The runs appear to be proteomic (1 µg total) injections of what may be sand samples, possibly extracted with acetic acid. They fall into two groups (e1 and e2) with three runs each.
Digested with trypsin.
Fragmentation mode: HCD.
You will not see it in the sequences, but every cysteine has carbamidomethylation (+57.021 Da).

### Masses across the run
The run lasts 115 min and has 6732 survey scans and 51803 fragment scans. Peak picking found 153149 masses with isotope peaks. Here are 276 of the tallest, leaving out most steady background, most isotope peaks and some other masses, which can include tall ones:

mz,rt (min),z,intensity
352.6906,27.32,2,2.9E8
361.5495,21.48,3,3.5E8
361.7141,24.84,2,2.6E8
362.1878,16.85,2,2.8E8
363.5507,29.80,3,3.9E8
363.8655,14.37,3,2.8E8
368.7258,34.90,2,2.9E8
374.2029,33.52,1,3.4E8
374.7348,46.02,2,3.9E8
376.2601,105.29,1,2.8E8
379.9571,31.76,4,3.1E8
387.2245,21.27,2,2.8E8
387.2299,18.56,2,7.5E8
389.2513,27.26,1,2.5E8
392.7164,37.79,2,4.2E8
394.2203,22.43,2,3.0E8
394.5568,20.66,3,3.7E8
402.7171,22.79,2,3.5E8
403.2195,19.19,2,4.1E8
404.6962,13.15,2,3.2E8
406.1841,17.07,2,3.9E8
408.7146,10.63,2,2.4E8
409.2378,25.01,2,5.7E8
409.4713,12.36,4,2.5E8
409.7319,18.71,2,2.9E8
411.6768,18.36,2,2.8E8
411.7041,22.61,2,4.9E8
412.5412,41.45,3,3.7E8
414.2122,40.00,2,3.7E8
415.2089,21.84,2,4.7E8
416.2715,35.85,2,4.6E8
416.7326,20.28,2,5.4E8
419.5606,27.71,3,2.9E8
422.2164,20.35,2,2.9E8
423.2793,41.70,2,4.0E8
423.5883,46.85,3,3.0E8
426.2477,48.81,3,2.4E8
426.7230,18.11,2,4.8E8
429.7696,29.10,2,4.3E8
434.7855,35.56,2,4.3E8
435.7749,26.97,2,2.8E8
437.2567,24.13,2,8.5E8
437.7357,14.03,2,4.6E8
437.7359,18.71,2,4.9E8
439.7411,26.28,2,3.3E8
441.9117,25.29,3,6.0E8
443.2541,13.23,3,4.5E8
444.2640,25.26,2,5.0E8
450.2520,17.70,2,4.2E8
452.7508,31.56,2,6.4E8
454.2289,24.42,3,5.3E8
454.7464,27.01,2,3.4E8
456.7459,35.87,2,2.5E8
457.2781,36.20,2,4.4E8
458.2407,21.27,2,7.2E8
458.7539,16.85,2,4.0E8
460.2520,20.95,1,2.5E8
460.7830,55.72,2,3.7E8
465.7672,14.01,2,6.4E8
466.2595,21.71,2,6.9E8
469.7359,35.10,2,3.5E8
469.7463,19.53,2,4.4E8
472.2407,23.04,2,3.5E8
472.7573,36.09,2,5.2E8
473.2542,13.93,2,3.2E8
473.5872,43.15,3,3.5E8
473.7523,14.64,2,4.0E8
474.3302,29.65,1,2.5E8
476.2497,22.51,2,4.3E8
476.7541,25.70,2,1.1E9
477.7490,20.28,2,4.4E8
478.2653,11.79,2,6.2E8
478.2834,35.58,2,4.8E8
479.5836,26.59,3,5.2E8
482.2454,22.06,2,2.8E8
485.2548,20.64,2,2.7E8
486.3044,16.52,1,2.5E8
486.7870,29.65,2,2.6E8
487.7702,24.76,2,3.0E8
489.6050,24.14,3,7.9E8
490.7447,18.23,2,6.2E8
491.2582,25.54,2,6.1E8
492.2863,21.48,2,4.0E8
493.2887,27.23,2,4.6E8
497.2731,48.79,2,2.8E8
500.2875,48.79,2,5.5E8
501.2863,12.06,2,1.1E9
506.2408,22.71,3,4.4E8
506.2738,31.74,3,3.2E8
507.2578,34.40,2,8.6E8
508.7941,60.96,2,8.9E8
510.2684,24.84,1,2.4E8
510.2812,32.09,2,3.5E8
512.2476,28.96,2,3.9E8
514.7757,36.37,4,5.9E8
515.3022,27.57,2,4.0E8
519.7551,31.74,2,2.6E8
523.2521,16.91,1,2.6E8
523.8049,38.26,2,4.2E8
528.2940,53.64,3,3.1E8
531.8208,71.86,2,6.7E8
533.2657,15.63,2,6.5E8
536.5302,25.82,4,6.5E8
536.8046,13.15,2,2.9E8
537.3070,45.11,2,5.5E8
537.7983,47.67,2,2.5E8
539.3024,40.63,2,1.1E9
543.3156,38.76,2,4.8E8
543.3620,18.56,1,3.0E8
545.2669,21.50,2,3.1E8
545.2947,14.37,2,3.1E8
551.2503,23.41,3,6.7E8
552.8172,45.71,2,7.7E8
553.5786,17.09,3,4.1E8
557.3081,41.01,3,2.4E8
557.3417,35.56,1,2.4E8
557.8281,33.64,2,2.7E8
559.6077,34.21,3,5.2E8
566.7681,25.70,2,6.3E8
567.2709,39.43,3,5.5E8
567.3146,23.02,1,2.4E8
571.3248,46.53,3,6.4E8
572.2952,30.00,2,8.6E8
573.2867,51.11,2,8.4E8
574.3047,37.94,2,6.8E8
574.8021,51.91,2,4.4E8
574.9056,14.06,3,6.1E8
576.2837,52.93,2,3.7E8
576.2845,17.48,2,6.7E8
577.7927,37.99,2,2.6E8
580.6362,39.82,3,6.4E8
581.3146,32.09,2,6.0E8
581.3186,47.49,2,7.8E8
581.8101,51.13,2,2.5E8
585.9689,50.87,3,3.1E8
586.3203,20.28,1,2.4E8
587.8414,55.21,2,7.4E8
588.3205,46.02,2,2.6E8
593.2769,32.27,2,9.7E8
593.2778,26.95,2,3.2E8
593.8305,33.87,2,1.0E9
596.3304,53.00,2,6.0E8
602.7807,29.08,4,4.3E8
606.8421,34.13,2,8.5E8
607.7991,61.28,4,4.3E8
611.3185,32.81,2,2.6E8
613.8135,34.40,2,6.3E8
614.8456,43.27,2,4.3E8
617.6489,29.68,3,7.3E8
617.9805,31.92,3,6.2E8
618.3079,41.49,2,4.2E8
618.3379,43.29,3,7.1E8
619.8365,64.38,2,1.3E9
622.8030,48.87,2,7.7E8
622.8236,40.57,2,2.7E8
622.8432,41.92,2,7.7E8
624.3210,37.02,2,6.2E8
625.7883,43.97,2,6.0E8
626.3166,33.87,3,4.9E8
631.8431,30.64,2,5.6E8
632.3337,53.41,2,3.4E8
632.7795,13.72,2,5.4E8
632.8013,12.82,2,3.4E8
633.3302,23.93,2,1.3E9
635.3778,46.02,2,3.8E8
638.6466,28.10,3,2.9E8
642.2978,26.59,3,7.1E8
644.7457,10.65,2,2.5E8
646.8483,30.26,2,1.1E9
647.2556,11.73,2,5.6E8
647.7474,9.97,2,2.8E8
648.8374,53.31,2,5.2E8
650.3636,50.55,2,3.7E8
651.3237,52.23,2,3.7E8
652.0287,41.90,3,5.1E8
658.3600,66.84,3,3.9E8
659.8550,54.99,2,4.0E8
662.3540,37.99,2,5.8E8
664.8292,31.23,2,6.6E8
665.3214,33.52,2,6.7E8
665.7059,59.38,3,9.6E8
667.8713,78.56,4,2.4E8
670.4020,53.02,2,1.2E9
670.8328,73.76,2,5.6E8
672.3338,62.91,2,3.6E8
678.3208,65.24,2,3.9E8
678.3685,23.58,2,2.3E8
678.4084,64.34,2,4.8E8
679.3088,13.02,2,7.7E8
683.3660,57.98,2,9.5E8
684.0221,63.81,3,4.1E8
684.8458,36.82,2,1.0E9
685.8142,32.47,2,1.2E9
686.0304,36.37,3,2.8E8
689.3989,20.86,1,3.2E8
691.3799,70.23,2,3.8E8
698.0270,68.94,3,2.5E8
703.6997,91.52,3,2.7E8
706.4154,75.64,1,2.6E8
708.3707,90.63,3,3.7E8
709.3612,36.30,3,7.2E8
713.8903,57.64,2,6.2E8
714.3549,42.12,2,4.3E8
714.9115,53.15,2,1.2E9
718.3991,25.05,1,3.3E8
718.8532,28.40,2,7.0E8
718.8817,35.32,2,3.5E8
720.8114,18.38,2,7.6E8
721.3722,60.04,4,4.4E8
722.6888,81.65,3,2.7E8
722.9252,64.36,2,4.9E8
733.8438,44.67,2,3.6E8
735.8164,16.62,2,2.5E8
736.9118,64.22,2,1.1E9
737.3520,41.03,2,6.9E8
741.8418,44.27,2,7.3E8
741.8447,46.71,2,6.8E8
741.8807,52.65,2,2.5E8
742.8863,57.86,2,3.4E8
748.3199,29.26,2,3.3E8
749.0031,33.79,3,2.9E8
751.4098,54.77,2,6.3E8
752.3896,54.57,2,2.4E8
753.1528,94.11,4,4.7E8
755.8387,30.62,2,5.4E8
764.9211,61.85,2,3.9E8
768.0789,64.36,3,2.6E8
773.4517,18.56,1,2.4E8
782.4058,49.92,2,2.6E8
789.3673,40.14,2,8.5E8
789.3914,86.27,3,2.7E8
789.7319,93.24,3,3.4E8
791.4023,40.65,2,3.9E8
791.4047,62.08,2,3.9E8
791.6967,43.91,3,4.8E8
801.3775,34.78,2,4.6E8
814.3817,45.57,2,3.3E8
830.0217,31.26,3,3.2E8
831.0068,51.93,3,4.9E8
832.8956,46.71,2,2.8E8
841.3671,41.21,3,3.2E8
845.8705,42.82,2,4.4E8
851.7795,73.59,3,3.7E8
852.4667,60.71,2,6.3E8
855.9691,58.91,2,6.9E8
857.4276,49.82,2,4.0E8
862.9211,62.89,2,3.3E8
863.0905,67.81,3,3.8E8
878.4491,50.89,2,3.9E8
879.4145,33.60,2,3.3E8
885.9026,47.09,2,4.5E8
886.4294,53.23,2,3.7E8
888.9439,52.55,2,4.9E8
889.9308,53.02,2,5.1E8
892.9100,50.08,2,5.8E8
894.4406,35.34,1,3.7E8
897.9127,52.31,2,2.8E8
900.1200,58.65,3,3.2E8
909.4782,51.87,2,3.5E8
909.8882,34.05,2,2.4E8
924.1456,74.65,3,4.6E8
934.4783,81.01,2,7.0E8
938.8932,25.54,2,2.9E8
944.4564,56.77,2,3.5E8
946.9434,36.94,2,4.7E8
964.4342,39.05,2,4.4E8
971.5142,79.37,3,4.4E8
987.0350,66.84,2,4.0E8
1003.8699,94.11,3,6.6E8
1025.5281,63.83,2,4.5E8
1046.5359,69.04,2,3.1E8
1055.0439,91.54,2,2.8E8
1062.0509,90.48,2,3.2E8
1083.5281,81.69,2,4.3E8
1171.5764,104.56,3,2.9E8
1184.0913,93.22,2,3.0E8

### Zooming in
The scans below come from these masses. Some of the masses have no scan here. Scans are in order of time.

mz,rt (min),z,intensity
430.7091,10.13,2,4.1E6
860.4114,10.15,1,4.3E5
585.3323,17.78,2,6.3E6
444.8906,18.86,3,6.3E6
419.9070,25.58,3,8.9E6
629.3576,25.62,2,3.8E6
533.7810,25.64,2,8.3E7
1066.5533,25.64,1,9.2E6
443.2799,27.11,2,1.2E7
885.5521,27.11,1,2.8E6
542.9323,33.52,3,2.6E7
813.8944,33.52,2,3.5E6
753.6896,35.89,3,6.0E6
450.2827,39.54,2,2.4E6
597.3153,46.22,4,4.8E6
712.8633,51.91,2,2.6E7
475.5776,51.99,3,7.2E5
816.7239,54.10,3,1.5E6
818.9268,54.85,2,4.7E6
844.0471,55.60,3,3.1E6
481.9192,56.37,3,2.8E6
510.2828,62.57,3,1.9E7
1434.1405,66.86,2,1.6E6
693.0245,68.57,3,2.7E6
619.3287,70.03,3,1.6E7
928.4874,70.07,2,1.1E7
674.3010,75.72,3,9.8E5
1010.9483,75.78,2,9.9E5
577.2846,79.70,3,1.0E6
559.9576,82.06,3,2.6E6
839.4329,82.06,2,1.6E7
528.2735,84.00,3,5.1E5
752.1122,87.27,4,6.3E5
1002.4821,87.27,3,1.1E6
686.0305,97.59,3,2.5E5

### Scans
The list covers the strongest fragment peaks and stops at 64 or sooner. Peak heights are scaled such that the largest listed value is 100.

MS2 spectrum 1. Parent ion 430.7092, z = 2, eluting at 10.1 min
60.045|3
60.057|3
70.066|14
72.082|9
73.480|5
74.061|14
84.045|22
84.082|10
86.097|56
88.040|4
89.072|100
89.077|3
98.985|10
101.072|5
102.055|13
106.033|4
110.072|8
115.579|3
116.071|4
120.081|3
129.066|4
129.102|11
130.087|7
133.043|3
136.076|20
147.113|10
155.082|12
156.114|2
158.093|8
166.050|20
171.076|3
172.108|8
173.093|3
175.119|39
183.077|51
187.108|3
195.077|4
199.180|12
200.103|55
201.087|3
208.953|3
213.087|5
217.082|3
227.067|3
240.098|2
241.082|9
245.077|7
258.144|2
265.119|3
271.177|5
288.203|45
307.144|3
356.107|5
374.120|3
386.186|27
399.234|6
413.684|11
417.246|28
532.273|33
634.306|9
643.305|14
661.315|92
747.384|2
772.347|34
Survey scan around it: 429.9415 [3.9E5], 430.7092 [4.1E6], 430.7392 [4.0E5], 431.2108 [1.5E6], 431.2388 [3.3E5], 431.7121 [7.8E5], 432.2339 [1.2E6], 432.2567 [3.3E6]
Labelled peaks: 175.119 [y1] | 288.203 [y2] | 417.246 [y3] | 532.273 [y4] | 661.315 [y5] | 200.103 [b2] | 158.093 [y1-NH3] | 271.177 [y2-NH3] | 399.234 [y3-H2O] | 643.305 [y5-H2O] | 772.347 [y6-NH3] | 386.186 [y6-H2O 2+] | 183.077 [b2-NH3] | 172.108 [a2] | 217.082 [ED-CO internal] | 227.067 [ED-H2O internal] | 245.077 [ED internal] | 356.107 [EDE-H2O internal] | 374.120 [EDE internal] | 84.045 [immonium E-H2O] | 86.097 [immonium L/I] | 88.040 [immonium D] | 101.072 [immonium Q] | 102.055 [immonium E]
Potential peptides:
* AQEDELR (secure, 99%)

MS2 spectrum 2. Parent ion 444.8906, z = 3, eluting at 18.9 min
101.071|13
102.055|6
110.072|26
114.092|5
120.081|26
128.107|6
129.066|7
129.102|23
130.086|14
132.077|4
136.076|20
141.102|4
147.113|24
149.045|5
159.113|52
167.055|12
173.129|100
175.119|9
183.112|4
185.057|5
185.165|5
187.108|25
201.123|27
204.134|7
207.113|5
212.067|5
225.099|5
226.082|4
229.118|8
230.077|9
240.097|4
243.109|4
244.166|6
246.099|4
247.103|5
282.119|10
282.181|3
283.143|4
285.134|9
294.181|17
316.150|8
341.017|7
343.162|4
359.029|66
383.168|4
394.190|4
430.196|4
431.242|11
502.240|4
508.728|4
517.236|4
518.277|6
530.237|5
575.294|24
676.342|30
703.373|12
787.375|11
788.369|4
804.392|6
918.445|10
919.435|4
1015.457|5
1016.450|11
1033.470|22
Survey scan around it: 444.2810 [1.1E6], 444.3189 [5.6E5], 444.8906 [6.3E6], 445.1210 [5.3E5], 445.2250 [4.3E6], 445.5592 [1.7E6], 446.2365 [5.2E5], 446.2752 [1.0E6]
Labelled peaks: 147.113 [y1] | 294.181 [y2] | 431.242 [y3] | 518.277 [y4] | 575.294 [y5] | 676.342 [y6] | 918.445 [y8] | 1033.470 [y9] | 517.236 [y9 2+] | 187.108 [b2] | 129.102 [y1-H2O] | 130.086 [y1-NH3] | 787.375 [y7-NH3] | 394.190 [y7-NH3 2+] | 1015.457 [y9-H2O] | 1016.450 [y9-NH3] | 508.728 [y9-NH3 2+] | 282.181 [b3-H2O] | 159.113 [a2] | 173.129 [SI-CO internal] | 183.112 [SI-H2O internal] | 201.123 [SI internal] | 225.099 [SH internal] | 229.118 [ID internal] | 230.077 [DN internal] | 243.109 [NQ internal] | 282.119 [GSH internal] | 285.134 [HF internal] | 316.150 [SID internal] | 343.162 [IDN internal] | 383.168 [TGSH internal] | 430.196 [SIDN internal] | 101.071 [immonium Q] | 110.072 [immonium H] | 120.081 [immonium F]
Potential peptides:
* VSIDNQTGSHFK (secure, 99%)

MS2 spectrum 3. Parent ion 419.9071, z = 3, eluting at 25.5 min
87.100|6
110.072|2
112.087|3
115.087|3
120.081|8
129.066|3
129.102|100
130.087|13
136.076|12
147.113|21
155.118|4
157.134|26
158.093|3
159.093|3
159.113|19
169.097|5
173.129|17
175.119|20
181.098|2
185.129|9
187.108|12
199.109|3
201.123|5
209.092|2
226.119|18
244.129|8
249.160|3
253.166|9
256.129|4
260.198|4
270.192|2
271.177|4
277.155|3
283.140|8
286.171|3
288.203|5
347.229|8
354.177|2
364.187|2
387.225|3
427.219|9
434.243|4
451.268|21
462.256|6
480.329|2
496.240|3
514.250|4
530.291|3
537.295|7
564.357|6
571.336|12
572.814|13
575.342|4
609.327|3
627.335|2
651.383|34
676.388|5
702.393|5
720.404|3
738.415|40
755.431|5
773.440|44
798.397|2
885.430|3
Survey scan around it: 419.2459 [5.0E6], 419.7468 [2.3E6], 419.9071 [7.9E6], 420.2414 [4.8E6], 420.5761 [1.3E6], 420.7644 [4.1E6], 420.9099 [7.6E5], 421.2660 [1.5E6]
Labelled peaks: 147.113 [y1] | 260.198 [y2] | 347.229 [y3] | 462.256 [y4] | 575.342 [y5] | 676.388 [y6] | 773.440 [y7] | 387.225 [y7 2+] | 451.268 [y8 2+] | 537.295 [y10 2+] | 572.814 [y11 2+] | 185.129 [b2] | 129.102 [y1-H2O] | 130.087 [y1-NH3] | 755.431 [y7-H2O] | 157.134 [a2] | 427.219 [PTLD internal] | 514.250 [PTLDS internal] | 627.335 [PTLDSL internal]
Potential peptides:
* LAGDKPTLDSLK (secure, 99%)

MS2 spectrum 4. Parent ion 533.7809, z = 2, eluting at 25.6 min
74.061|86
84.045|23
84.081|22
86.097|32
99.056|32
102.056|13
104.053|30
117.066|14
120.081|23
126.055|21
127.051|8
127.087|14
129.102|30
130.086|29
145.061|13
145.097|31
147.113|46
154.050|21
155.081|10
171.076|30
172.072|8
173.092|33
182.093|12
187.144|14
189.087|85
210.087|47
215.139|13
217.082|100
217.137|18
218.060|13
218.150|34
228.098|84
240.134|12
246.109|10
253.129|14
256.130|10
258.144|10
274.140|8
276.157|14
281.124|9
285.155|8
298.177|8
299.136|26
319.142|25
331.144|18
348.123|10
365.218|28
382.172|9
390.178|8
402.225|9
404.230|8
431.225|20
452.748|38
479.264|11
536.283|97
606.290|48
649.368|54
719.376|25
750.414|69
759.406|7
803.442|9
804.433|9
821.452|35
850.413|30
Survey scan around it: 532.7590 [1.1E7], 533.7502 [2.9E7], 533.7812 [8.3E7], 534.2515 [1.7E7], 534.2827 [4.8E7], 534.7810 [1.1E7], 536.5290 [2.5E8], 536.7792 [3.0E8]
Labelled peaks: 147.113 [y1] | 218.150 [y2] | 365.218 [y3] | 479.264 [y4] | 536.283 [y5] | 649.368 [y6] | 750.414 [y7] | 821.452 [y8] | 145.061 [b2] | 246.109 [b3] | 129.102 [y1-H2O] | 130.086 [y1-NH3] | 803.442 [y8-H2O] | 804.433 [y8-NH3] | 402.225 [y8-H2O 2+] | 452.748 [y9-H2O 2+] | 127.051 [b2-H2O] | 228.098 [b3-H2O] | 299.136 [b4-H2O] | 117.066 [a2] | 145.097 [TA-CO internal] | 155.081 [TA-H2O internal] | 171.076 [ST-H2O internal] | 172.072 [GN internal] | 173.092 [TA internal] | 187.144 [TL-CO internal] | 189.087 [ST internal] | 215.139 [TL internal] | 256.130 [TAT-H2O internal] | 274.140 [TAT internal] | 285.155 [LGN internal] | 319.142 [GNF internal] | 390.178 [GNFA internal] | 74.061 [immonium T] | 84.081 [immonium K-NH3] | 86.097 [immonium L/I] | 120.081 [immonium F]
Potential peptides:
* GSTATLGNFAK (secure, 99%)
Probable co-eluting peptide: SEMIGCIEK/2 at m/z 533.75, with 217.082 [b2] | 276.157 [y2] | 348.123 [b3] | 606.290 [y5] | 719.376 [y6] | 850.413 [y7]

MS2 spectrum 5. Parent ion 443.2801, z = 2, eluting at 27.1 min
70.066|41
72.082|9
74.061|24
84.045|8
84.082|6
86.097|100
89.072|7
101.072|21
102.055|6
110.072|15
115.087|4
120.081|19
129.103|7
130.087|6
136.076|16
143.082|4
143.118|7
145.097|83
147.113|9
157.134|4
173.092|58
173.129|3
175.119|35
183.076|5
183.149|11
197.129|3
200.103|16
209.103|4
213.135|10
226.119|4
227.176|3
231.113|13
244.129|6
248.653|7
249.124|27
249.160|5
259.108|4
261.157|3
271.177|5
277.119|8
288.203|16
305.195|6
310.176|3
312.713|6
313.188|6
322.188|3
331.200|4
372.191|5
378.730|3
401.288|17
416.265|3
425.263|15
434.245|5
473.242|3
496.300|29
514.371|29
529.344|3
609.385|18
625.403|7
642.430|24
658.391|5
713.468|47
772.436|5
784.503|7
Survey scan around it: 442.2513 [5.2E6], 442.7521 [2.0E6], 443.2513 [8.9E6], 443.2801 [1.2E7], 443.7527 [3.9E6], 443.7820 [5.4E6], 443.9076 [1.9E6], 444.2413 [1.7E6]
Labelled peaks: 175.119 [y1] | 288.203 [y2] | 401.288 [y3] | 514.371 [y4] | 642.430 [y5] | 713.468 [y6] | 784.503 [y7] | 173.092 [b2] | 244.129 [b3] | 372.191 [b4] | 271.177 [y2-NH3] | 625.403 [y5-NH3] | 226.119 [b3-H2O] | 74.061 [a1] | 145.097 [a2] | 115.087 [AA-CO internal] | 143.082 [AA internal] | 200.103 [AQ internal] | 227.176 [IL internal] | 313.188 [AQI internal] | 84.045 [immonium Q-NH3] | 86.097 [immonium L/I] | 101.072 [immonium Q]
Potential peptides:
* TAAQILIR (secure, 99%)

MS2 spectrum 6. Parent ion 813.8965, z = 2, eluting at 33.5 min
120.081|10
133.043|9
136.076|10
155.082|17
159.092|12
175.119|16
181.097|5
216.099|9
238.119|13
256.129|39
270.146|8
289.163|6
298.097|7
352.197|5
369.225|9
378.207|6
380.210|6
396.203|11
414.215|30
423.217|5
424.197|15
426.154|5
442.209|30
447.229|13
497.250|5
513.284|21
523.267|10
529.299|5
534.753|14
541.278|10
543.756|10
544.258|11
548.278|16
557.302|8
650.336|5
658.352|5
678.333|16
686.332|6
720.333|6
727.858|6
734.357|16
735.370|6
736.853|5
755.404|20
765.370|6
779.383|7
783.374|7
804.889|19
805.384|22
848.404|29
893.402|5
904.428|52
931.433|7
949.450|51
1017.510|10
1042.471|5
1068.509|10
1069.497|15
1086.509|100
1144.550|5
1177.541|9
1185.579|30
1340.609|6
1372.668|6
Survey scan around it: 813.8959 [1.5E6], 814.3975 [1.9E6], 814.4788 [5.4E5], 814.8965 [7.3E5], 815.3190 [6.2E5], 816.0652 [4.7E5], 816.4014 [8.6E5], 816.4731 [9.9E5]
Labelled peaks: 175.119 [y1] | 289.163 [y3] | 447.229 [y5] | 548.278 [y6] | 734.357 [y7] | 848.404 [y8] | 949.450 [y9] | 1086.509 [y10] | 543.756 [y10 2+] | 1185.579 [y11] | 686.332 [y12 2+] | 736.853 [y13 2+] | 765.370 [y14 2+] | 155.082 [b2] | 256.129 [b3] | 442.209 [b4] | 541.278 [b5] | 678.333 [b6] | 779.383 [b7] | 931.433 [y9-H2O] | 534.753 [y10-H2O 2+] | 727.858 [y13-H2O 2+] | 238.119 [b3-H2O] | 424.197 [b4-H2O] | 523.267 [b5-H2O] | 414.215 [a4] | 513.284 [a5] | 804.889 [precursor-H2O 2+] | 805.384 [precursor-NH3 2+] | 216.099 [TN internal] | 423.217 [WVH internal] | 159.092 [immonium W] | 544.258 [y10 2+ isotope]
Potential peptides:
* PGTWVHTNWTGTGGR (secure, 99%)

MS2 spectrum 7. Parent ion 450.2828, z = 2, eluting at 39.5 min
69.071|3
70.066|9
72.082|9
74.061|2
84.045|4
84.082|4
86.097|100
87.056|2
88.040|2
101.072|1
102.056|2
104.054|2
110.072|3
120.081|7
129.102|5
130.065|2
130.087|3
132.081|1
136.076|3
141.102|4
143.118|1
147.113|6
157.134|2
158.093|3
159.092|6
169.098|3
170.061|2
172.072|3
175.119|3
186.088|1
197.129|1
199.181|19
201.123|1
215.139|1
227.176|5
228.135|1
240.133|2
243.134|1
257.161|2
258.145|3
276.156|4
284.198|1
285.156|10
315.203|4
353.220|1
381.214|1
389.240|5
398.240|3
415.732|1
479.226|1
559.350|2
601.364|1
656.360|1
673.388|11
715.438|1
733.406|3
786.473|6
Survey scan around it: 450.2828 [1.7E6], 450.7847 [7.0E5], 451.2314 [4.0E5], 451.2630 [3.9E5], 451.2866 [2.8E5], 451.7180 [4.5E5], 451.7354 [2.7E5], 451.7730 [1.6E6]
Labelled peaks: 147.113 [y1] | 276.156 [y2] | 389.240 [y3] | 559.350 [y5] | 673.388 [y6] | 786.473 [y7] | 227.176 [b2] | 398.240 [b4] | 129.102 [y1-H2O] | 130.087 [y1-NH3] | 258.145 [y2-H2O] | 656.360 [y6-NH3] | 381.214 [b4-NH3] | 199.181 [a2] | 172.072 [NG internal] | 215.139 [LE-CO internal] | 228.135 [LN internal] | 243.134 [LE internal] | 284.198 [GLL internal] | 285.156 [LNG internal] | 84.045 [immonium E-H2O] | 84.082 [immonium K-NH3] | 86.097 [immonium L/I] | 87.056 [immonium N] | 102.056 [immonium E]
Potential peptides:
* ILNGLLEK (uncertain, 45%)
* IINGILEK (uncertain, 45%)
* ILNGILEK (outside chance, 10%)

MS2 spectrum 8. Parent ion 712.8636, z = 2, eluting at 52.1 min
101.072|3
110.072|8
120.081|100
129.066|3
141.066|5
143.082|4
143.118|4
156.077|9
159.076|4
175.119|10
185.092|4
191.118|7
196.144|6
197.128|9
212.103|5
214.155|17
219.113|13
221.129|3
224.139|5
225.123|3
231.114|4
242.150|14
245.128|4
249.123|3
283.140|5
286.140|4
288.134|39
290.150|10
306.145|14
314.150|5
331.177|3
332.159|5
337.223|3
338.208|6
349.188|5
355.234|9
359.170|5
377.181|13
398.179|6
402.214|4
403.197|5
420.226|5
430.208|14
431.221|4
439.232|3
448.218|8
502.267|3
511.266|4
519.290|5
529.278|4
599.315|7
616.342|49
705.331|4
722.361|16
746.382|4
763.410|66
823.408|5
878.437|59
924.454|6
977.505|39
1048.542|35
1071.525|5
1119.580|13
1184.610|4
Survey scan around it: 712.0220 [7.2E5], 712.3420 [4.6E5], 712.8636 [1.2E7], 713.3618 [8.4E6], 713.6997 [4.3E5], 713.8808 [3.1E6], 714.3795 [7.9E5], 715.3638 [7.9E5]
Labelled peaks: 175.119 [y1] | 519.290 [y5] | 616.342 [y6] | 763.410 [y7] | 878.437 [y8] | 977.505 [y9] | 1048.542 [y10] | 1119.580 [y11] | 159.076 [b2] | 306.145 [b3] | 377.181 [b4] | 448.218 [b5] | 502.267 [y5-NH3] | 599.315 [y6-NH3] | 746.382 [y7-NH3] | 141.066 [b2-H2O] | 288.134 [b3-H2O] | 359.170 [b4-H2O] | 430.208 [b5-H2O] | 529.278 [b6-H2O] | 349.188 [a4] | 420.226 [a5] | 143.082 [AA internal] | 185.092 [PS internal] | 191.118 [FA-CO internal] | 219.113 [FA internal] | 221.129 [TF-CO internal] | 231.114 [TF-H2O internal] | 242.150 [AAV internal] | 245.128 [FP internal] | 249.123 [TF internal] | 286.140 [AVD internal] | 290.150 [FAA internal] | 314.150 [FPS-H2O internal] | 332.159 [FPS internal] | 120.081 [immonium F]
Potential peptides:
* GTFAAVDFPSGSLR (secure, 99%)

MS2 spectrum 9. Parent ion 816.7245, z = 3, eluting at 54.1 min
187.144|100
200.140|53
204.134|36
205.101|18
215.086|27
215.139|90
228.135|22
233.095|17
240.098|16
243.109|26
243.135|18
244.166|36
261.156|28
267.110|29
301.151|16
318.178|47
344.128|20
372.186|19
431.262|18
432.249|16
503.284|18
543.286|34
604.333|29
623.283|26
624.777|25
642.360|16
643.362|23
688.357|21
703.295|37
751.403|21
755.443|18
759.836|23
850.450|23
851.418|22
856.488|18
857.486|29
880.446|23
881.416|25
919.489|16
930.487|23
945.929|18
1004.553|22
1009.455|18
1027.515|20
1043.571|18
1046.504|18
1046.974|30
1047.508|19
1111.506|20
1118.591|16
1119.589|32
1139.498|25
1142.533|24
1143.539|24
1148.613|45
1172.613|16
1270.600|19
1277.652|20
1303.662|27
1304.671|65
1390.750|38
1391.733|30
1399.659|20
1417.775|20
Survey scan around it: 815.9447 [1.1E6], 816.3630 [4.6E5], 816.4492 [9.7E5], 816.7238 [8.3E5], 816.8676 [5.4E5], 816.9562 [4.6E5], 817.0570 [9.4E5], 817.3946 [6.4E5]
Labelled peaks: 204.134 [y2] | 318.178 [y3] | 431.262 [y4] | 688.357 [y6] | 930.487 [y8] | 1043.571 [y9] | 1172.613 [y10] | 1046.504 [y17 2+] | 228.135 [b2] | 623.283 [b5] | 1139.498 [b9] | 703.295 [b11 2+] | 759.836 [b12 2+] | 1009.455 [b16 2+] | 301.151 [y3-NH3] | 1142.533 [b19-H2O 2+] | 200.140 [a2]
Potential peptides:
* NLEHELDQCHELLEEQINGK (secure, 99%)
Probable co-eluting peptide: TLIGQDFTLVNGGAPK/2 at m/z 815.95, with 215.139 [b2] | 244.166 [y2] | 543.286 [y6] | 642.360 [y7] | 755.443 [y8] | 856.488 [y9] | 1118.591 [y11] | 1303.662 [y13]

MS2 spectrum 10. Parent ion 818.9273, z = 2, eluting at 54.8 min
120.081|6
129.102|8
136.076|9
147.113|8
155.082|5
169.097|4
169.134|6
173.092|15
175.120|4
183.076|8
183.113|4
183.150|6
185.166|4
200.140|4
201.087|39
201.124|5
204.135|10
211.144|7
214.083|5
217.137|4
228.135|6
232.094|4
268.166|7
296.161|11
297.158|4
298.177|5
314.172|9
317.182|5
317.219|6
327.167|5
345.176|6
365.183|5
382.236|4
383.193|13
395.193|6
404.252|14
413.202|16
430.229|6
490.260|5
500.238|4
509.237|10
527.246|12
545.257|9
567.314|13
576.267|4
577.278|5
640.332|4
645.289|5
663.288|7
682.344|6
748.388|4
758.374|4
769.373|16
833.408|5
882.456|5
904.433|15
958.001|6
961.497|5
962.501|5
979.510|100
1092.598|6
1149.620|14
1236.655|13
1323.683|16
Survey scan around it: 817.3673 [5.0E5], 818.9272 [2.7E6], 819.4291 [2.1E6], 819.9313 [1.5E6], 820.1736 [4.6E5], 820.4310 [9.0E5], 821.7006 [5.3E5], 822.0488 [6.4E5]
Labelled peaks: 147.113 [y1] | 204.135 [y2] | 317.219 [y3] | 404.252 [y4] | 567.314 [y5] | 682.344 [y6] | 769.373 [y7] | 882.456 [y8] | 979.510 [y9] | 490.260 [y9 2+] | 1092.598 [y10] | 1149.620 [y11] | 1236.655 [y12] | 1323.683 [y13] | 201.087 [b2] | 314.172 [b3] | 545.257 [b6] | 129.102 [y1-H2O] | 961.497 [y9-H2O] | 183.076 [b2-H2O] | 296.161 [b3-H2O] | 383.193 [b4-H2O] | 527.246 [b6-H2O] | 640.332 [b7-H2O] | 173.092 [a2] | 183.113 [LS-H2O internal] | 183.150 [LP-CO internal] | 201.124 [LS internal] | 211.144 [LP internal] | 214.083 [SSG-H2O internal] | 232.094 [SSG internal] | 268.166 [GLP internal] | 298.177 [PLS internal] | 345.176 [LSSG internal] | 413.202 [PLSD internal] | 576.267 [PLSDY internal] | 136.076 [immonium Y] | 962.501 [y9-H2O isotope]
Potential peptides:
* EALSSGLPLSDYSLGK (secure, 99%)

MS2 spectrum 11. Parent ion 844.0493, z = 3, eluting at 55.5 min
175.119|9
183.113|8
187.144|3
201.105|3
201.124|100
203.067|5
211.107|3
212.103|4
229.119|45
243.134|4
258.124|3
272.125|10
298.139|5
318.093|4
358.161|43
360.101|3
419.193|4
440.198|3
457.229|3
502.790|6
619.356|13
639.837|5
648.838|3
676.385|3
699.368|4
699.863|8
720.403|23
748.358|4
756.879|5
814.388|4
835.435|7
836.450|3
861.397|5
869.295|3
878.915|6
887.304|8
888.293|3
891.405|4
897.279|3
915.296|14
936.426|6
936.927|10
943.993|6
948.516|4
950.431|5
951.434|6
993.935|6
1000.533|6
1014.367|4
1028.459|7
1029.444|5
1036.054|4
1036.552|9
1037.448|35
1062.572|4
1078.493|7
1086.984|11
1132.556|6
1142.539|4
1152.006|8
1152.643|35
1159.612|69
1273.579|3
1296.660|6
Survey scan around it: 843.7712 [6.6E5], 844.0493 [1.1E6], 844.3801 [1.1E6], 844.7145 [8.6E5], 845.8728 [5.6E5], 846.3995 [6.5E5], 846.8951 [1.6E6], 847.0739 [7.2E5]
Labelled peaks: 175.119 [y1] | 619.356 [y5] | 720.403 [y6] | 835.435 [y7] | 948.516 [y8] | 1062.572 [y9] | 1159.612 [y10] | 1296.660 [y11] | 648.838 [y11 2+] | 699.368 [y12 2+] | 756.879 [y13 2+] | 814.388 [y14 2+] | 878.915 [y15 2+] | 936.426 [y16 2+] | 993.935 [y17 2+] | 1037.448 [y18 2+] | 1086.984 [y19 2+] | 229.119 [b2] | 358.161 [b3] | 457.229 [b4] | 639.837 [y11-H2O 2+] | 748.358 [y13-NH3 2+] | 1028.459 [y18-H2O 2+] | 211.107 [b2-H2O] | 201.124 [a2] | 203.067 [SD internal] | 212.103 [PN internal] | 243.134 [IE internal] | 318.093 [SDD internal] | 936.927 [y16 2+ isotope]
Potential peptides:
* DIEVSDDEDDTHPNIDTPSLFR (secure, 99%)

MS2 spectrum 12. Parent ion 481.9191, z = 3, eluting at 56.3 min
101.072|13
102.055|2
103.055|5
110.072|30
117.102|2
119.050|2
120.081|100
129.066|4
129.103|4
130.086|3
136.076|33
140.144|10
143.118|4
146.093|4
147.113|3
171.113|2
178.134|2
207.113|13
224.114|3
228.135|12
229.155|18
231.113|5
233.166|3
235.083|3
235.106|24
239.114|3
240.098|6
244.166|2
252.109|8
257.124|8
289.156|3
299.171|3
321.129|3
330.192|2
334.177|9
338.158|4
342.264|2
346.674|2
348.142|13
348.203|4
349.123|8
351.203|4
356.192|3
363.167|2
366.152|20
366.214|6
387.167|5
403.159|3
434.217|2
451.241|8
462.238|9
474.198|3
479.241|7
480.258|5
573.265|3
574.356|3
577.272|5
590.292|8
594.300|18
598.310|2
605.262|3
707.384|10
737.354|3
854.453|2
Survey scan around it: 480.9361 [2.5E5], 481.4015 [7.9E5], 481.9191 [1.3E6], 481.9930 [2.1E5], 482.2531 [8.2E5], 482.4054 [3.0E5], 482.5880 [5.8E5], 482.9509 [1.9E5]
Labelled peaks: 229.155 [y2] | 366.214 [y3] | 480.258 [y4] | 594.300 [y5] | 707.384 [y6] | 854.453 [y7] | 235.106 [b2] | 334.177 [b3] | 462.238 [b4] | 590.292 [b5] | 348.203 [y3-H2O] | 577.272 [y5-NH3] | 573.265 [b5-NH3] | 207.113 [a2] | 143.118 [AV-CO internal] | 171.113 [AV internal] | 224.114 [NH-CO internal] | 228.135 [VQ internal] | 252.109 [NH internal] | 257.124 [QQ internal] | 299.171 [AVQ internal] | 356.192 [VQQ internal] | 366.152 [NNH internal] | 479.241 [LNNH internal] | 101.072 [immonium Q] | 110.072 [immonium H] | 120.081 [immonium F] | 136.076 [immonium Y]
Potential peptides:
* YAVQQFLNNHPL (secure, 99%)

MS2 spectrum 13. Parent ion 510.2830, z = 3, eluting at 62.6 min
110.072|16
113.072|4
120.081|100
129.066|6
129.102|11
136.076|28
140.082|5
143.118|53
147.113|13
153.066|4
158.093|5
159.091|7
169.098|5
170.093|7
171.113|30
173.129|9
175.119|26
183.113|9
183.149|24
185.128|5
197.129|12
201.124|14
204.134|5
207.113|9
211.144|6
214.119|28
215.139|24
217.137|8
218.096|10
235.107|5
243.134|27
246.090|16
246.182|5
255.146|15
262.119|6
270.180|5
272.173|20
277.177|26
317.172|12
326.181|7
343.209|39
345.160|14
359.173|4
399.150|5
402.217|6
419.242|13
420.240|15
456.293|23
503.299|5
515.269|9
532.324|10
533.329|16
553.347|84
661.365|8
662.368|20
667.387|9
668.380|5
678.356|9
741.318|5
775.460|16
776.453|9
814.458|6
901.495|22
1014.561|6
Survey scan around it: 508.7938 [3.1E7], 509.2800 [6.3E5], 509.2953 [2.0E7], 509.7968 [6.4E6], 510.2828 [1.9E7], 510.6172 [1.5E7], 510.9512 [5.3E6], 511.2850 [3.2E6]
Labelled peaks: 175.119 [y1] | 272.173 [y2] | 343.209 [y3] | 456.293 [y4] | 553.347 [y5] | 277.177 [y5 2+] | 667.387 [y6] | 814.458 [y7] | 901.495 [y8] | 171.113 [b2] | 270.180 [b3] | 515.269 [b5] | 158.093 [y1-NH3] | 255.146 [y2-NH3] | 326.181 [y3-NH3] | 143.118 [a2] | 169.098 [AP internal] | 173.129 [IS-CO internal] | 183.113 [IS-H2O internal] | 183.149 [PI-CO internal] | 185.128 [IA internal] | 201.124 [IS internal] | 207.113 [SF-CO internal] | 211.144 [PI internal] | 214.119 [VN internal] | 218.096 [NM-CO internal] | 235.107 [SF internal] | 246.090 [NM internal] | 262.119 [FN internal] | 345.160 [VNM internal] | 359.173 [NMI internal] | 120.081 [immonium F]
Potential peptides:
* AVVNMISFNPIAPR (secure, 99%)

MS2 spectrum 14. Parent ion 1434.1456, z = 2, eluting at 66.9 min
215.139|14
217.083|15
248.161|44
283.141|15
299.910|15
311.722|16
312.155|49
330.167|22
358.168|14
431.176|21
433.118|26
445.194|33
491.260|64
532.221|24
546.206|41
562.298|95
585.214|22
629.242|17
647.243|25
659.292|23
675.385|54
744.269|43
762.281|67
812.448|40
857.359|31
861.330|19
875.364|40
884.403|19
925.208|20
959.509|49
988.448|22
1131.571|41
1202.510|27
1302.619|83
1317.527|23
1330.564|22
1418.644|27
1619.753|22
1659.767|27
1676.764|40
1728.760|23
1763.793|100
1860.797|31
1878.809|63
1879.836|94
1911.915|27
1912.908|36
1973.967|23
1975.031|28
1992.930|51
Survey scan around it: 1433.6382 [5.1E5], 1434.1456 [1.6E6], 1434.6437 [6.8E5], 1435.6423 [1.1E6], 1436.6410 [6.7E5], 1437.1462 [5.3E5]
Labelled peaks: 248.161 [y2] | 491.260 [y4] | 562.298 [y5] | 675.385 [y6] | 812.448 [y7] | 959.509 [y8] | 1131.571 [y10] | 1302.619 [y12] | 1619.753 [y15] | 1676.764 [y16] | 1763.793 [y17] | 1878.809 [y18] | 217.083 [b2] | 330.167 [b3] | 445.194 [b4] | 532.221 [b5] | 647.243 [b6] | 762.281 [b7] | 875.364 [b8] | 988.448 [b9] | 1659.767 [y16-NH3] | 1860.797 [y18-H2O] | 312.155 [b3-H2O] | 629.242 [b6-H2O] | 744.269 [b7-H2O] | 857.359 [b8-H2O] | 1330.564 [b13-H2O] | 215.139 [TL internal] | 431.176 [LDSD internal] | 433.118 [DSDD internal]
Potential peptides:
* DTLDSDDLLDSGTTDGNGDFHLAGWTK isolated at M+1 (secure, 99%)

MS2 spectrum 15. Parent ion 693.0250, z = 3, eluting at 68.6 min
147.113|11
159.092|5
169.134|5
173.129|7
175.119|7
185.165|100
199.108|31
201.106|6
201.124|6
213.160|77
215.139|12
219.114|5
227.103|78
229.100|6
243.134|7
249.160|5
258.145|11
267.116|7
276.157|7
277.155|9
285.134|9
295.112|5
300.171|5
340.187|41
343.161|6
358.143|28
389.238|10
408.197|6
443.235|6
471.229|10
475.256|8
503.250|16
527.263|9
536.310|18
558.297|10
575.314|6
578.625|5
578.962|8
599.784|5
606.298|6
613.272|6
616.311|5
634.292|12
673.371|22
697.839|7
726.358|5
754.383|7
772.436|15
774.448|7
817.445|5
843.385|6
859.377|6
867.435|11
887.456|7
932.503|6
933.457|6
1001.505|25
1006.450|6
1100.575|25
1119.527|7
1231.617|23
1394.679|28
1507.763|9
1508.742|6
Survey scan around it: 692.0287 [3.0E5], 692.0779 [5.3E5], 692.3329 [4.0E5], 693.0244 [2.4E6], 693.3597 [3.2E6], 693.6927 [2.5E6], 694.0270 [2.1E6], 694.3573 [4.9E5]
Labelled peaks: 147.113 [y1] | 276.157 [y2] | 389.238 [y3] | 536.310 [y4] | 673.371 [y5] | 772.436 [y6] | 887.456 [y7] | 1001.505 [y8] | 1100.575 [y9] | 1231.617 [y10] | 616.311 [y10 2+] | 1394.679 [y11] | 697.839 [y11 2+] | 1507.763 [y12] | 754.383 [y12 2+] | 867.435 [y14 2+] | 578.625 [y14 3+] | 213.160 [b2] | 258.145 [y2-H2O] | 185.165 [a2] | 199.108 [PE-CO internal] | 201.106 [MP-CO internal] | 215.139 [EI-CO internal] | 227.103 [PE internal] | 229.100 [MP internal] | 243.134 [EI internal] | 249.160 [IY-CO internal] | 267.116 [YM-CO internal] | 277.155 [IY internal] | 285.134 [HF internal] | 295.112 [YM internal] | 340.187 [PEI internal] | 358.143 [MPE internal] | 408.197 [IYM internal] | 471.229 [IMPE internal] | 503.250 [PEIY internal] | 527.263 [HFIE internal] | 634.292 [PEIYM internal] | 578.962 [y14 3+ isotope]
Potential peptides:
* VIMPEIYMVNDVHFIEK (secure, 99%)

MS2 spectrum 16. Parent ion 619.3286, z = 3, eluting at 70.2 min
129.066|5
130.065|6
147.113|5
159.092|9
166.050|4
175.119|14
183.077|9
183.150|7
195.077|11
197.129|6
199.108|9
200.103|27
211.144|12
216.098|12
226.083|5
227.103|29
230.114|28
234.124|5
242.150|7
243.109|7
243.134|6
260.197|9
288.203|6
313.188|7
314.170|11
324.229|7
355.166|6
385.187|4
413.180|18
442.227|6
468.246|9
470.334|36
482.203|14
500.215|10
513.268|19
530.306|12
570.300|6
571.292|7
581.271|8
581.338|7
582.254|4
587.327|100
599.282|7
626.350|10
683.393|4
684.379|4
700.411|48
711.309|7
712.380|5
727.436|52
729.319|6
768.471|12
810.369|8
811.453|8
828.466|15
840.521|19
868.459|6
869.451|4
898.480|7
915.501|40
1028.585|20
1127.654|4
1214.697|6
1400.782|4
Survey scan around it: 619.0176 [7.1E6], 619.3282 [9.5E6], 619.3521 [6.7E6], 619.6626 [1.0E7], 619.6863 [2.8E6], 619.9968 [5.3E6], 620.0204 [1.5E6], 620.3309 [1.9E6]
Labelled peaks: 175.119 [y1] | 288.203 [y2] | 530.306 [y4] | 587.327 [y5] | 700.411 [y6] | 828.466 [y7] | 915.501 [y8] | 1028.585 [y9] | 1127.654 [y10] | 1214.697 [y11] | 230.114 [b2] | 729.319 [b6] | 570.300 [y5-NH3] | 898.480 [y8-NH3] | 869.451 [y15-NH3 2+] | 711.309 [b6-H2O] | 199.108 [PE-CO internal] | 216.098 [SQ internal] | 227.103 [PE internal] | 242.150 [QI internal] | 243.109 [NQ internal] | 413.180 [PEW internal] | 500.215 [PEWS internal] | 599.282 [PEWSV internal] | 159.092 [immonium W]
Potential peptides:
* TQPEWSVLSQIGNQLR (secure, 99%)

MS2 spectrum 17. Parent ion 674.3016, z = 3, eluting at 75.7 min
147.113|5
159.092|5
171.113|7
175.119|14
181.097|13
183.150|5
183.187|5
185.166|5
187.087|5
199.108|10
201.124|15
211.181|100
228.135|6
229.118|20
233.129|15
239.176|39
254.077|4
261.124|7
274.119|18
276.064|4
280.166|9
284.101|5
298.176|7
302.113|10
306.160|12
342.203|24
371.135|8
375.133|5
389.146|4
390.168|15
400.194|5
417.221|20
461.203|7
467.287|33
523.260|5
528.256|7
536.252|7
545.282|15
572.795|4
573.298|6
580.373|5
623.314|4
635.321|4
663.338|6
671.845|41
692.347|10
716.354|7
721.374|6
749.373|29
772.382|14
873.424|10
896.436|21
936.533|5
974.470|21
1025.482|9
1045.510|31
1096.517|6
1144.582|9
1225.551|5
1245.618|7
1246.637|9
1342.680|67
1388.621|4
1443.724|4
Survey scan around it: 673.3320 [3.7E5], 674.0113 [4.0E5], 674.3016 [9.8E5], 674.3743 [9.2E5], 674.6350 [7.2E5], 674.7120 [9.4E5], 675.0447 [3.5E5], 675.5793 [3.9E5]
Labelled peaks: 175.119 [y1] | 417.221 [y4] | 545.282 [y5] | 692.347 [y6] | 749.373 [y7] | 896.436 [y8] | 1025.482 [y9] | 1096.517 [y10] | 1225.551 [y11] | 1388.621 [y12] | 302.113 [b2] | 389.146 [b3] | 400.194 [y4-NH3] | 528.256 [y5-NH3] | 284.101 [b2-H2O] | 371.135 [b3-H2O] | 274.119 [a2] | 390.168 [PYE internal] | 461.203 [PYEA internal] | 159.092 [immonium W]
Potential peptides:
* DWSFPYEAEFGFQGGQR (secure, 99%)

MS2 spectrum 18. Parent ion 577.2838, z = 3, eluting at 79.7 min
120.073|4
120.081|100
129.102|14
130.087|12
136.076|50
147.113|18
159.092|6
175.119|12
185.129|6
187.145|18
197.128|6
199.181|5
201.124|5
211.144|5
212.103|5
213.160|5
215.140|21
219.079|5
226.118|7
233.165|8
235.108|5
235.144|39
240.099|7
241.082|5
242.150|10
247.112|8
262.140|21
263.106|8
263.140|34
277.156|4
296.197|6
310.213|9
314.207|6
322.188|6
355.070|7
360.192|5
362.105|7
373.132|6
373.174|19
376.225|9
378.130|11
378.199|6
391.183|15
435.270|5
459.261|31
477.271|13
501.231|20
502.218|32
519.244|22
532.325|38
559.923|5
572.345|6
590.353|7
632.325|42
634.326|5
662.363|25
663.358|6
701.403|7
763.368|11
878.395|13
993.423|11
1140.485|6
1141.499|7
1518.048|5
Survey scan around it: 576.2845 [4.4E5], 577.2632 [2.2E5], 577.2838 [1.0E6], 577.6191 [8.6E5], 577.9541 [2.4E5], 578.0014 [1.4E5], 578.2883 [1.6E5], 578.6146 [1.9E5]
Labelled peaks: 147.113 [y1] | 262.140 [y2] | 391.183 [y3] | 519.244 [y4] | 632.325 [y5] | 763.368 [y6] | 878.395 [y7] | 993.423 [y8] | 1140.485 [y9] | 263.140 [b2] | 376.225 [b3] | 477.271 [b4] | 590.353 [b5] | 129.102 [y1-H2O] | 130.087 [y1-NH3] | 373.174 [y3-H2O] | 501.231 [y4-H2O] | 502.218 [y4-NH3] | 459.261 [b4-H2O] | 572.345 [b5-H2O] | 235.144 [a2] | 187.145 [LT-CO internal] | 197.128 [LT-H2O internal] | 213.160 [VL internal] | 215.140 [LT internal] | 235.108 [FD-CO internal] | 242.150 [LQ internal] | 263.106 [FD internal] | 296.197 [VLT-H2O internal] | 314.207 [VLT internal] | 362.105 [DDM internal] | 378.130 [FDD internal] | 120.081 [immonium F] | 136.076 [immonium Y]
Potential peptides:
* YVLTLFDDMLQEDK (secure, 99%)

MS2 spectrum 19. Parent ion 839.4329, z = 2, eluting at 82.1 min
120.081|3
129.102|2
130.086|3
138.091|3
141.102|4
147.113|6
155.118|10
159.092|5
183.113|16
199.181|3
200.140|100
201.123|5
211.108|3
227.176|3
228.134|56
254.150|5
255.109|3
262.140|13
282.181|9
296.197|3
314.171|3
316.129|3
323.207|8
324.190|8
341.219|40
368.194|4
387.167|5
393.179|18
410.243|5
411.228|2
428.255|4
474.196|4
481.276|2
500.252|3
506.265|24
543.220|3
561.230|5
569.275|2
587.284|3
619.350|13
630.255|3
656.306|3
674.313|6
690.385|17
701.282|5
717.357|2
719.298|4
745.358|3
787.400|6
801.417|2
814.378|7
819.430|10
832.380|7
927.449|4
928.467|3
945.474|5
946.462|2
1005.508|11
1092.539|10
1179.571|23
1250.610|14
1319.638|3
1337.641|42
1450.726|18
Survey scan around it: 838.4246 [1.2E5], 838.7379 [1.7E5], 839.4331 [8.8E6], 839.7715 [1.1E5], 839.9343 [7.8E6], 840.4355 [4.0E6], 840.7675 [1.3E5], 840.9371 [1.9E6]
Labelled peaks: 147.113 [y1] | 262.140 [y2] | 393.179 [y3] | 506.265 [y4] | 619.350 [y5] | 690.385 [y6] | 819.430 [y7] | 1005.508 [y8] | 1092.539 [y9] | 1179.571 [y10] | 1250.610 [y11] | 1337.641 [y12] | 1450.726 [y13] | 228.134 [b2] | 341.219 [b3] | 428.255 [b4] | 129.102 [y1-H2O] | 130.086 [y1-NH3] | 801.417 [y7-H2O] | 1319.638 [y12-H2O] | 717.357 [y13-NH3 2+] | 211.108 [b2-NH3] | 323.207 [b3-H2O] | 324.190 [b3-NH3] | 410.243 [b4-H2O] | 411.228 [b4-NH3] | 481.276 [b5-H2O] | 200.140 [a2] | 183.113 [LS-H2O internal] | 199.181 [LL-CO internal] | 201.123 [LS internal] | 227.176 [LL internal] | 314.171 [EAL internal] | 316.129 [WE internal] | 387.167 [WEA internal] | 474.196 [SWEA internal] | 500.252 [WEAL internal] | 159.092 [immonium W]
Potential peptides:
* NLLSASSWEALLMDK (secure, 99%)

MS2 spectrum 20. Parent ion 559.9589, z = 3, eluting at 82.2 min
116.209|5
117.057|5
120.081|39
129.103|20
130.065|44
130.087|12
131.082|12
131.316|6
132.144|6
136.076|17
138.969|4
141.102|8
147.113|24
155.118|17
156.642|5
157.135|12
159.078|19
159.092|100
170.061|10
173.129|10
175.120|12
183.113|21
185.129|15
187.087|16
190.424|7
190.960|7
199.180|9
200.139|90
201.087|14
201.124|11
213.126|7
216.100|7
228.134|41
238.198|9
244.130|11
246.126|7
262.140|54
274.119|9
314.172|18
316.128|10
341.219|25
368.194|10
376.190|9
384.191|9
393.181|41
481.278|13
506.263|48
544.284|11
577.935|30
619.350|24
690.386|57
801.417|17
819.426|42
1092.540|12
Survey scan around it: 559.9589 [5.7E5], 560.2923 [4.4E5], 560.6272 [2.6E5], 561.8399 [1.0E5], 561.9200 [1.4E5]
The same neutral mass as scan 19, at another charge and at about the same time. Recurring here: that scan's y1, y2, y3, y4, y5, y6, y7 and y9.
Labelled peaks: 147.113 [y1] | 262.140 [y2] | 393.181 [y3] | 506.263 [y4] | 619.350 [y5] | 690.386 [y6] | 819.426 [y7] | 1092.540 [y9] | 228.134 [b2] | 341.219 [b3] | 129.103 [y1-H2O] | 130.087 [y1-NH3] | 244.130 [y2-H2O] | 801.417 [y7-H2O] | 481.278 [b5-H2O] | 200.139 [a2] | 131.082 [SA-CO internal] | 157.135 [AL-CO internal] | 159.078 [SA internal] | 173.129 [LS-CO internal] | 183.113 [LS-H2O internal] | 185.129 [AL internal] | 201.087 [EA internal] | 201.124 [LS internal] | 246.126 [SW-CO internal] | 274.119 [SW internal] | 314.172 [EAL internal] | 316.128 [WE internal] | 159.092 [immonium W]
Potential peptides:
* NLLSASSWEALLMDK (secure, 99%)

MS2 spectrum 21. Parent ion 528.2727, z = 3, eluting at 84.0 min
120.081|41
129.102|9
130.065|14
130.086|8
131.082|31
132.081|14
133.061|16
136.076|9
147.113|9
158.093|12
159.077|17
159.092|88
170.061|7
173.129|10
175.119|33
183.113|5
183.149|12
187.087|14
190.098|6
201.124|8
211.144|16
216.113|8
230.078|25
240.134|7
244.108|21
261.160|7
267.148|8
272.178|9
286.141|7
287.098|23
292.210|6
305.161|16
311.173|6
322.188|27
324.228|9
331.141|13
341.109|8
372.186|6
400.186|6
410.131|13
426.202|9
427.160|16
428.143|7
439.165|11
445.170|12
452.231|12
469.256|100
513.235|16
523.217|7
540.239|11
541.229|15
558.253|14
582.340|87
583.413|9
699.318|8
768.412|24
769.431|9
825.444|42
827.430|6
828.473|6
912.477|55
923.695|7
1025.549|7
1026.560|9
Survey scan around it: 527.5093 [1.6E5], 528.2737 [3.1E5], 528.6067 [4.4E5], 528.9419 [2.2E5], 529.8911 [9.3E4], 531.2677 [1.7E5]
Labelled peaks: 175.119 [y1] | 322.188 [y2] | 469.256 [y3] | 582.340 [y4] | 768.412 [y5] | 825.444 [y6] | 912.477 [y7] | 1025.549 [y8] | 159.077 [b2] | 445.170 [b5] | 558.253 [b6] | 158.093 [y1-NH3] | 305.161 [y2-NH3] | 452.231 [y3-NH3] | 427.160 [b5-H2O] | 428.143 [b5-NH3] | 540.239 [b6-H2O] | 541.229 [b6-NH3] | 131.082 [a2] | 173.129 [IS-CO internal] | 183.113 [IS-H2O internal] | 201.124 [IS internal] | 216.113 [GW-CO internal] | 230.078 [ND internal] | 244.108 [GW internal] | 261.160 [LF internal] | 286.141 [DGL internal] | 287.098 [NDG internal] | 331.141 [SGW internal] | 400.186 [NDGL internal] | 120.081 [immonium F] | 159.092 [immonium W] | 1026.560 [y8 isotope]
Potential peptides:
* SANDGLISGWLFFR (secure, 99%)

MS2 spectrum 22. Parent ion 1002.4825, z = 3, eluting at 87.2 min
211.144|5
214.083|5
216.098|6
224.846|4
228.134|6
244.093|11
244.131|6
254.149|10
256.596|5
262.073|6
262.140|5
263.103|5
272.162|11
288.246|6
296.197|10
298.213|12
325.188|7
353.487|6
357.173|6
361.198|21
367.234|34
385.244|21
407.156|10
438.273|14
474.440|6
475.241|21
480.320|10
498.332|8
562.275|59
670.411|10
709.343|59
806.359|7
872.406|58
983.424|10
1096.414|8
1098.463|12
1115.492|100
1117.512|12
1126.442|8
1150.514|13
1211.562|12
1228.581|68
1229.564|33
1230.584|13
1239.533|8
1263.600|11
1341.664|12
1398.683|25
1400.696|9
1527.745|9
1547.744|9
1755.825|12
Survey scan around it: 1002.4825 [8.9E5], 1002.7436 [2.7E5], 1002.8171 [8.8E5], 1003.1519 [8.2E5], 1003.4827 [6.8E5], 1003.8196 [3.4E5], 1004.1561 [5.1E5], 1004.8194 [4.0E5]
Labelled peaks: 361.198 [y2] | 475.241 [y3] | 562.275 [y4] | 709.343 [y5] | 872.406 [y6] | 1115.492 [y8] | 1228.581 [y9] | 1341.664 [y10] | 1398.683 [y11] | 1755.825 [y15] | 298.213 [b3] | 385.244 [b4] | 498.332 [b5] | 670.411 [b7] | 983.424 [y7-H2O] | 1098.463 [y8-NH3] | 1211.562 [y9-NH3] | 367.234 [b4-H2O] | 480.320 [b5-H2O] | 216.098 [DQ-CO internal] | 228.134 [LN internal] | 244.093 [DQ internal] | 254.149 [SLA-H2O internal] | 263.103 [FD internal] | 272.162 [SLA internal] | 407.156 [NEY internal]
Potential peptides:
* ALLSLATSSGSFDGGDQGLLNEYFSNWR (secure, 99%)

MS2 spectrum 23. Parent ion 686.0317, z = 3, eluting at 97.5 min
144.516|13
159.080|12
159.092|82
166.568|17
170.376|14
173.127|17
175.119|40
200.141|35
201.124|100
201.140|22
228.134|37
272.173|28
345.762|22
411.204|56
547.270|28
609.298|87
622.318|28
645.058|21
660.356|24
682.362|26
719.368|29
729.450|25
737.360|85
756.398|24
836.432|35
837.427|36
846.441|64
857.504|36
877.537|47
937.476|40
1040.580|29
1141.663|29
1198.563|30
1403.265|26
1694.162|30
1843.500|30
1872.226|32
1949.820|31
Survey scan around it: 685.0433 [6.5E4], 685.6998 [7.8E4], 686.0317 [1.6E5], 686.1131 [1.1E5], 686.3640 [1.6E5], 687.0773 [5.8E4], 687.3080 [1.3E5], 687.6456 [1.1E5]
Labelled peaks: 175.119 [y1] | 609.298 [y5] | 737.360 [y6] | 836.432 [y7] | 937.476 [y8] | 1198.563 [y10] | 228.134 [b2] | 857.504 [b7] | 200.141 [a2]
Potential peptides:
* NLFQQLINFTVQSEFAR isolated at M+1 (probable, 90%)

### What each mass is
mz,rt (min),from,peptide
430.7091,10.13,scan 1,AQEDELR
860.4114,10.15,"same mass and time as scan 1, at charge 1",AQEDELR
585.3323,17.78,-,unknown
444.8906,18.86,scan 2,VSIDNQTGSHFK
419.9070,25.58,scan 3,LAGDKPTLDSLK
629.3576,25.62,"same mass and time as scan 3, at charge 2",LAGDKPTLDSLK
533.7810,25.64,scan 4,GSTATLGNFAK
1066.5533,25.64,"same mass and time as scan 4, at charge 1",GSTATLGNFAK
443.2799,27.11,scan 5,TAAQILIR
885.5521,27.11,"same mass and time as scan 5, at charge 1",TAAQILIR
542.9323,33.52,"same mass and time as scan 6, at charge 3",PGTWVHTNWTGTGGR
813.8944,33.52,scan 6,PGTWVHTNWTGTGGR
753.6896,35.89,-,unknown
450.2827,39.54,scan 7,ILNGLLEK (I or L uncertain)
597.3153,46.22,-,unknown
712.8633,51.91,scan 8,GTFAAVDFPSGSLR
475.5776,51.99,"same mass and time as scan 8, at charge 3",GTFAAVDFPSGSLR
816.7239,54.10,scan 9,NLEHELDQCHELLEEQINGK
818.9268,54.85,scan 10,EALSSGLPLSDYSLGK
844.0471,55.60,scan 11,DIEVSDDEDDTHPNIDTPSLFR
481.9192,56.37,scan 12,YAVQQFLNNHPL
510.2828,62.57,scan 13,AVVNMISFNPIAPR
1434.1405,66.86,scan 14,DTLDSDDLLDSGTTDGNGDFHLAGWTK isolated at M+1
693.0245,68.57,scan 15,VIMPEIYMVNDVHFIEK
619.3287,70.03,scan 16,TQPEWSVLSQIGNQLR
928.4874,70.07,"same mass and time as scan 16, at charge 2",TQPEWSVLSQIGNQLR
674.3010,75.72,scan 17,DWSFPYEAEFGFQGGQR
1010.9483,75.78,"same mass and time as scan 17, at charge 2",DWSFPYEAEFGFQGGQR
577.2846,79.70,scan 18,YVLTLFDDMLQEDK
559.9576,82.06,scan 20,NLLSASSWEALLMDK
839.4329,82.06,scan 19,NLLSASSWEALLMDK
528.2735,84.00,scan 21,SANDGLISGWLFFR
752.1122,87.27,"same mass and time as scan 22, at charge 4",ALLSLATSSGSFDGGDQGLLNEYFSNWR
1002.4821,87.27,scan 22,ALLSLATSSGSFDGGDQGLLNEYFSNWR
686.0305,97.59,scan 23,NLFQQLINFTVQSEFAR isolated at M+1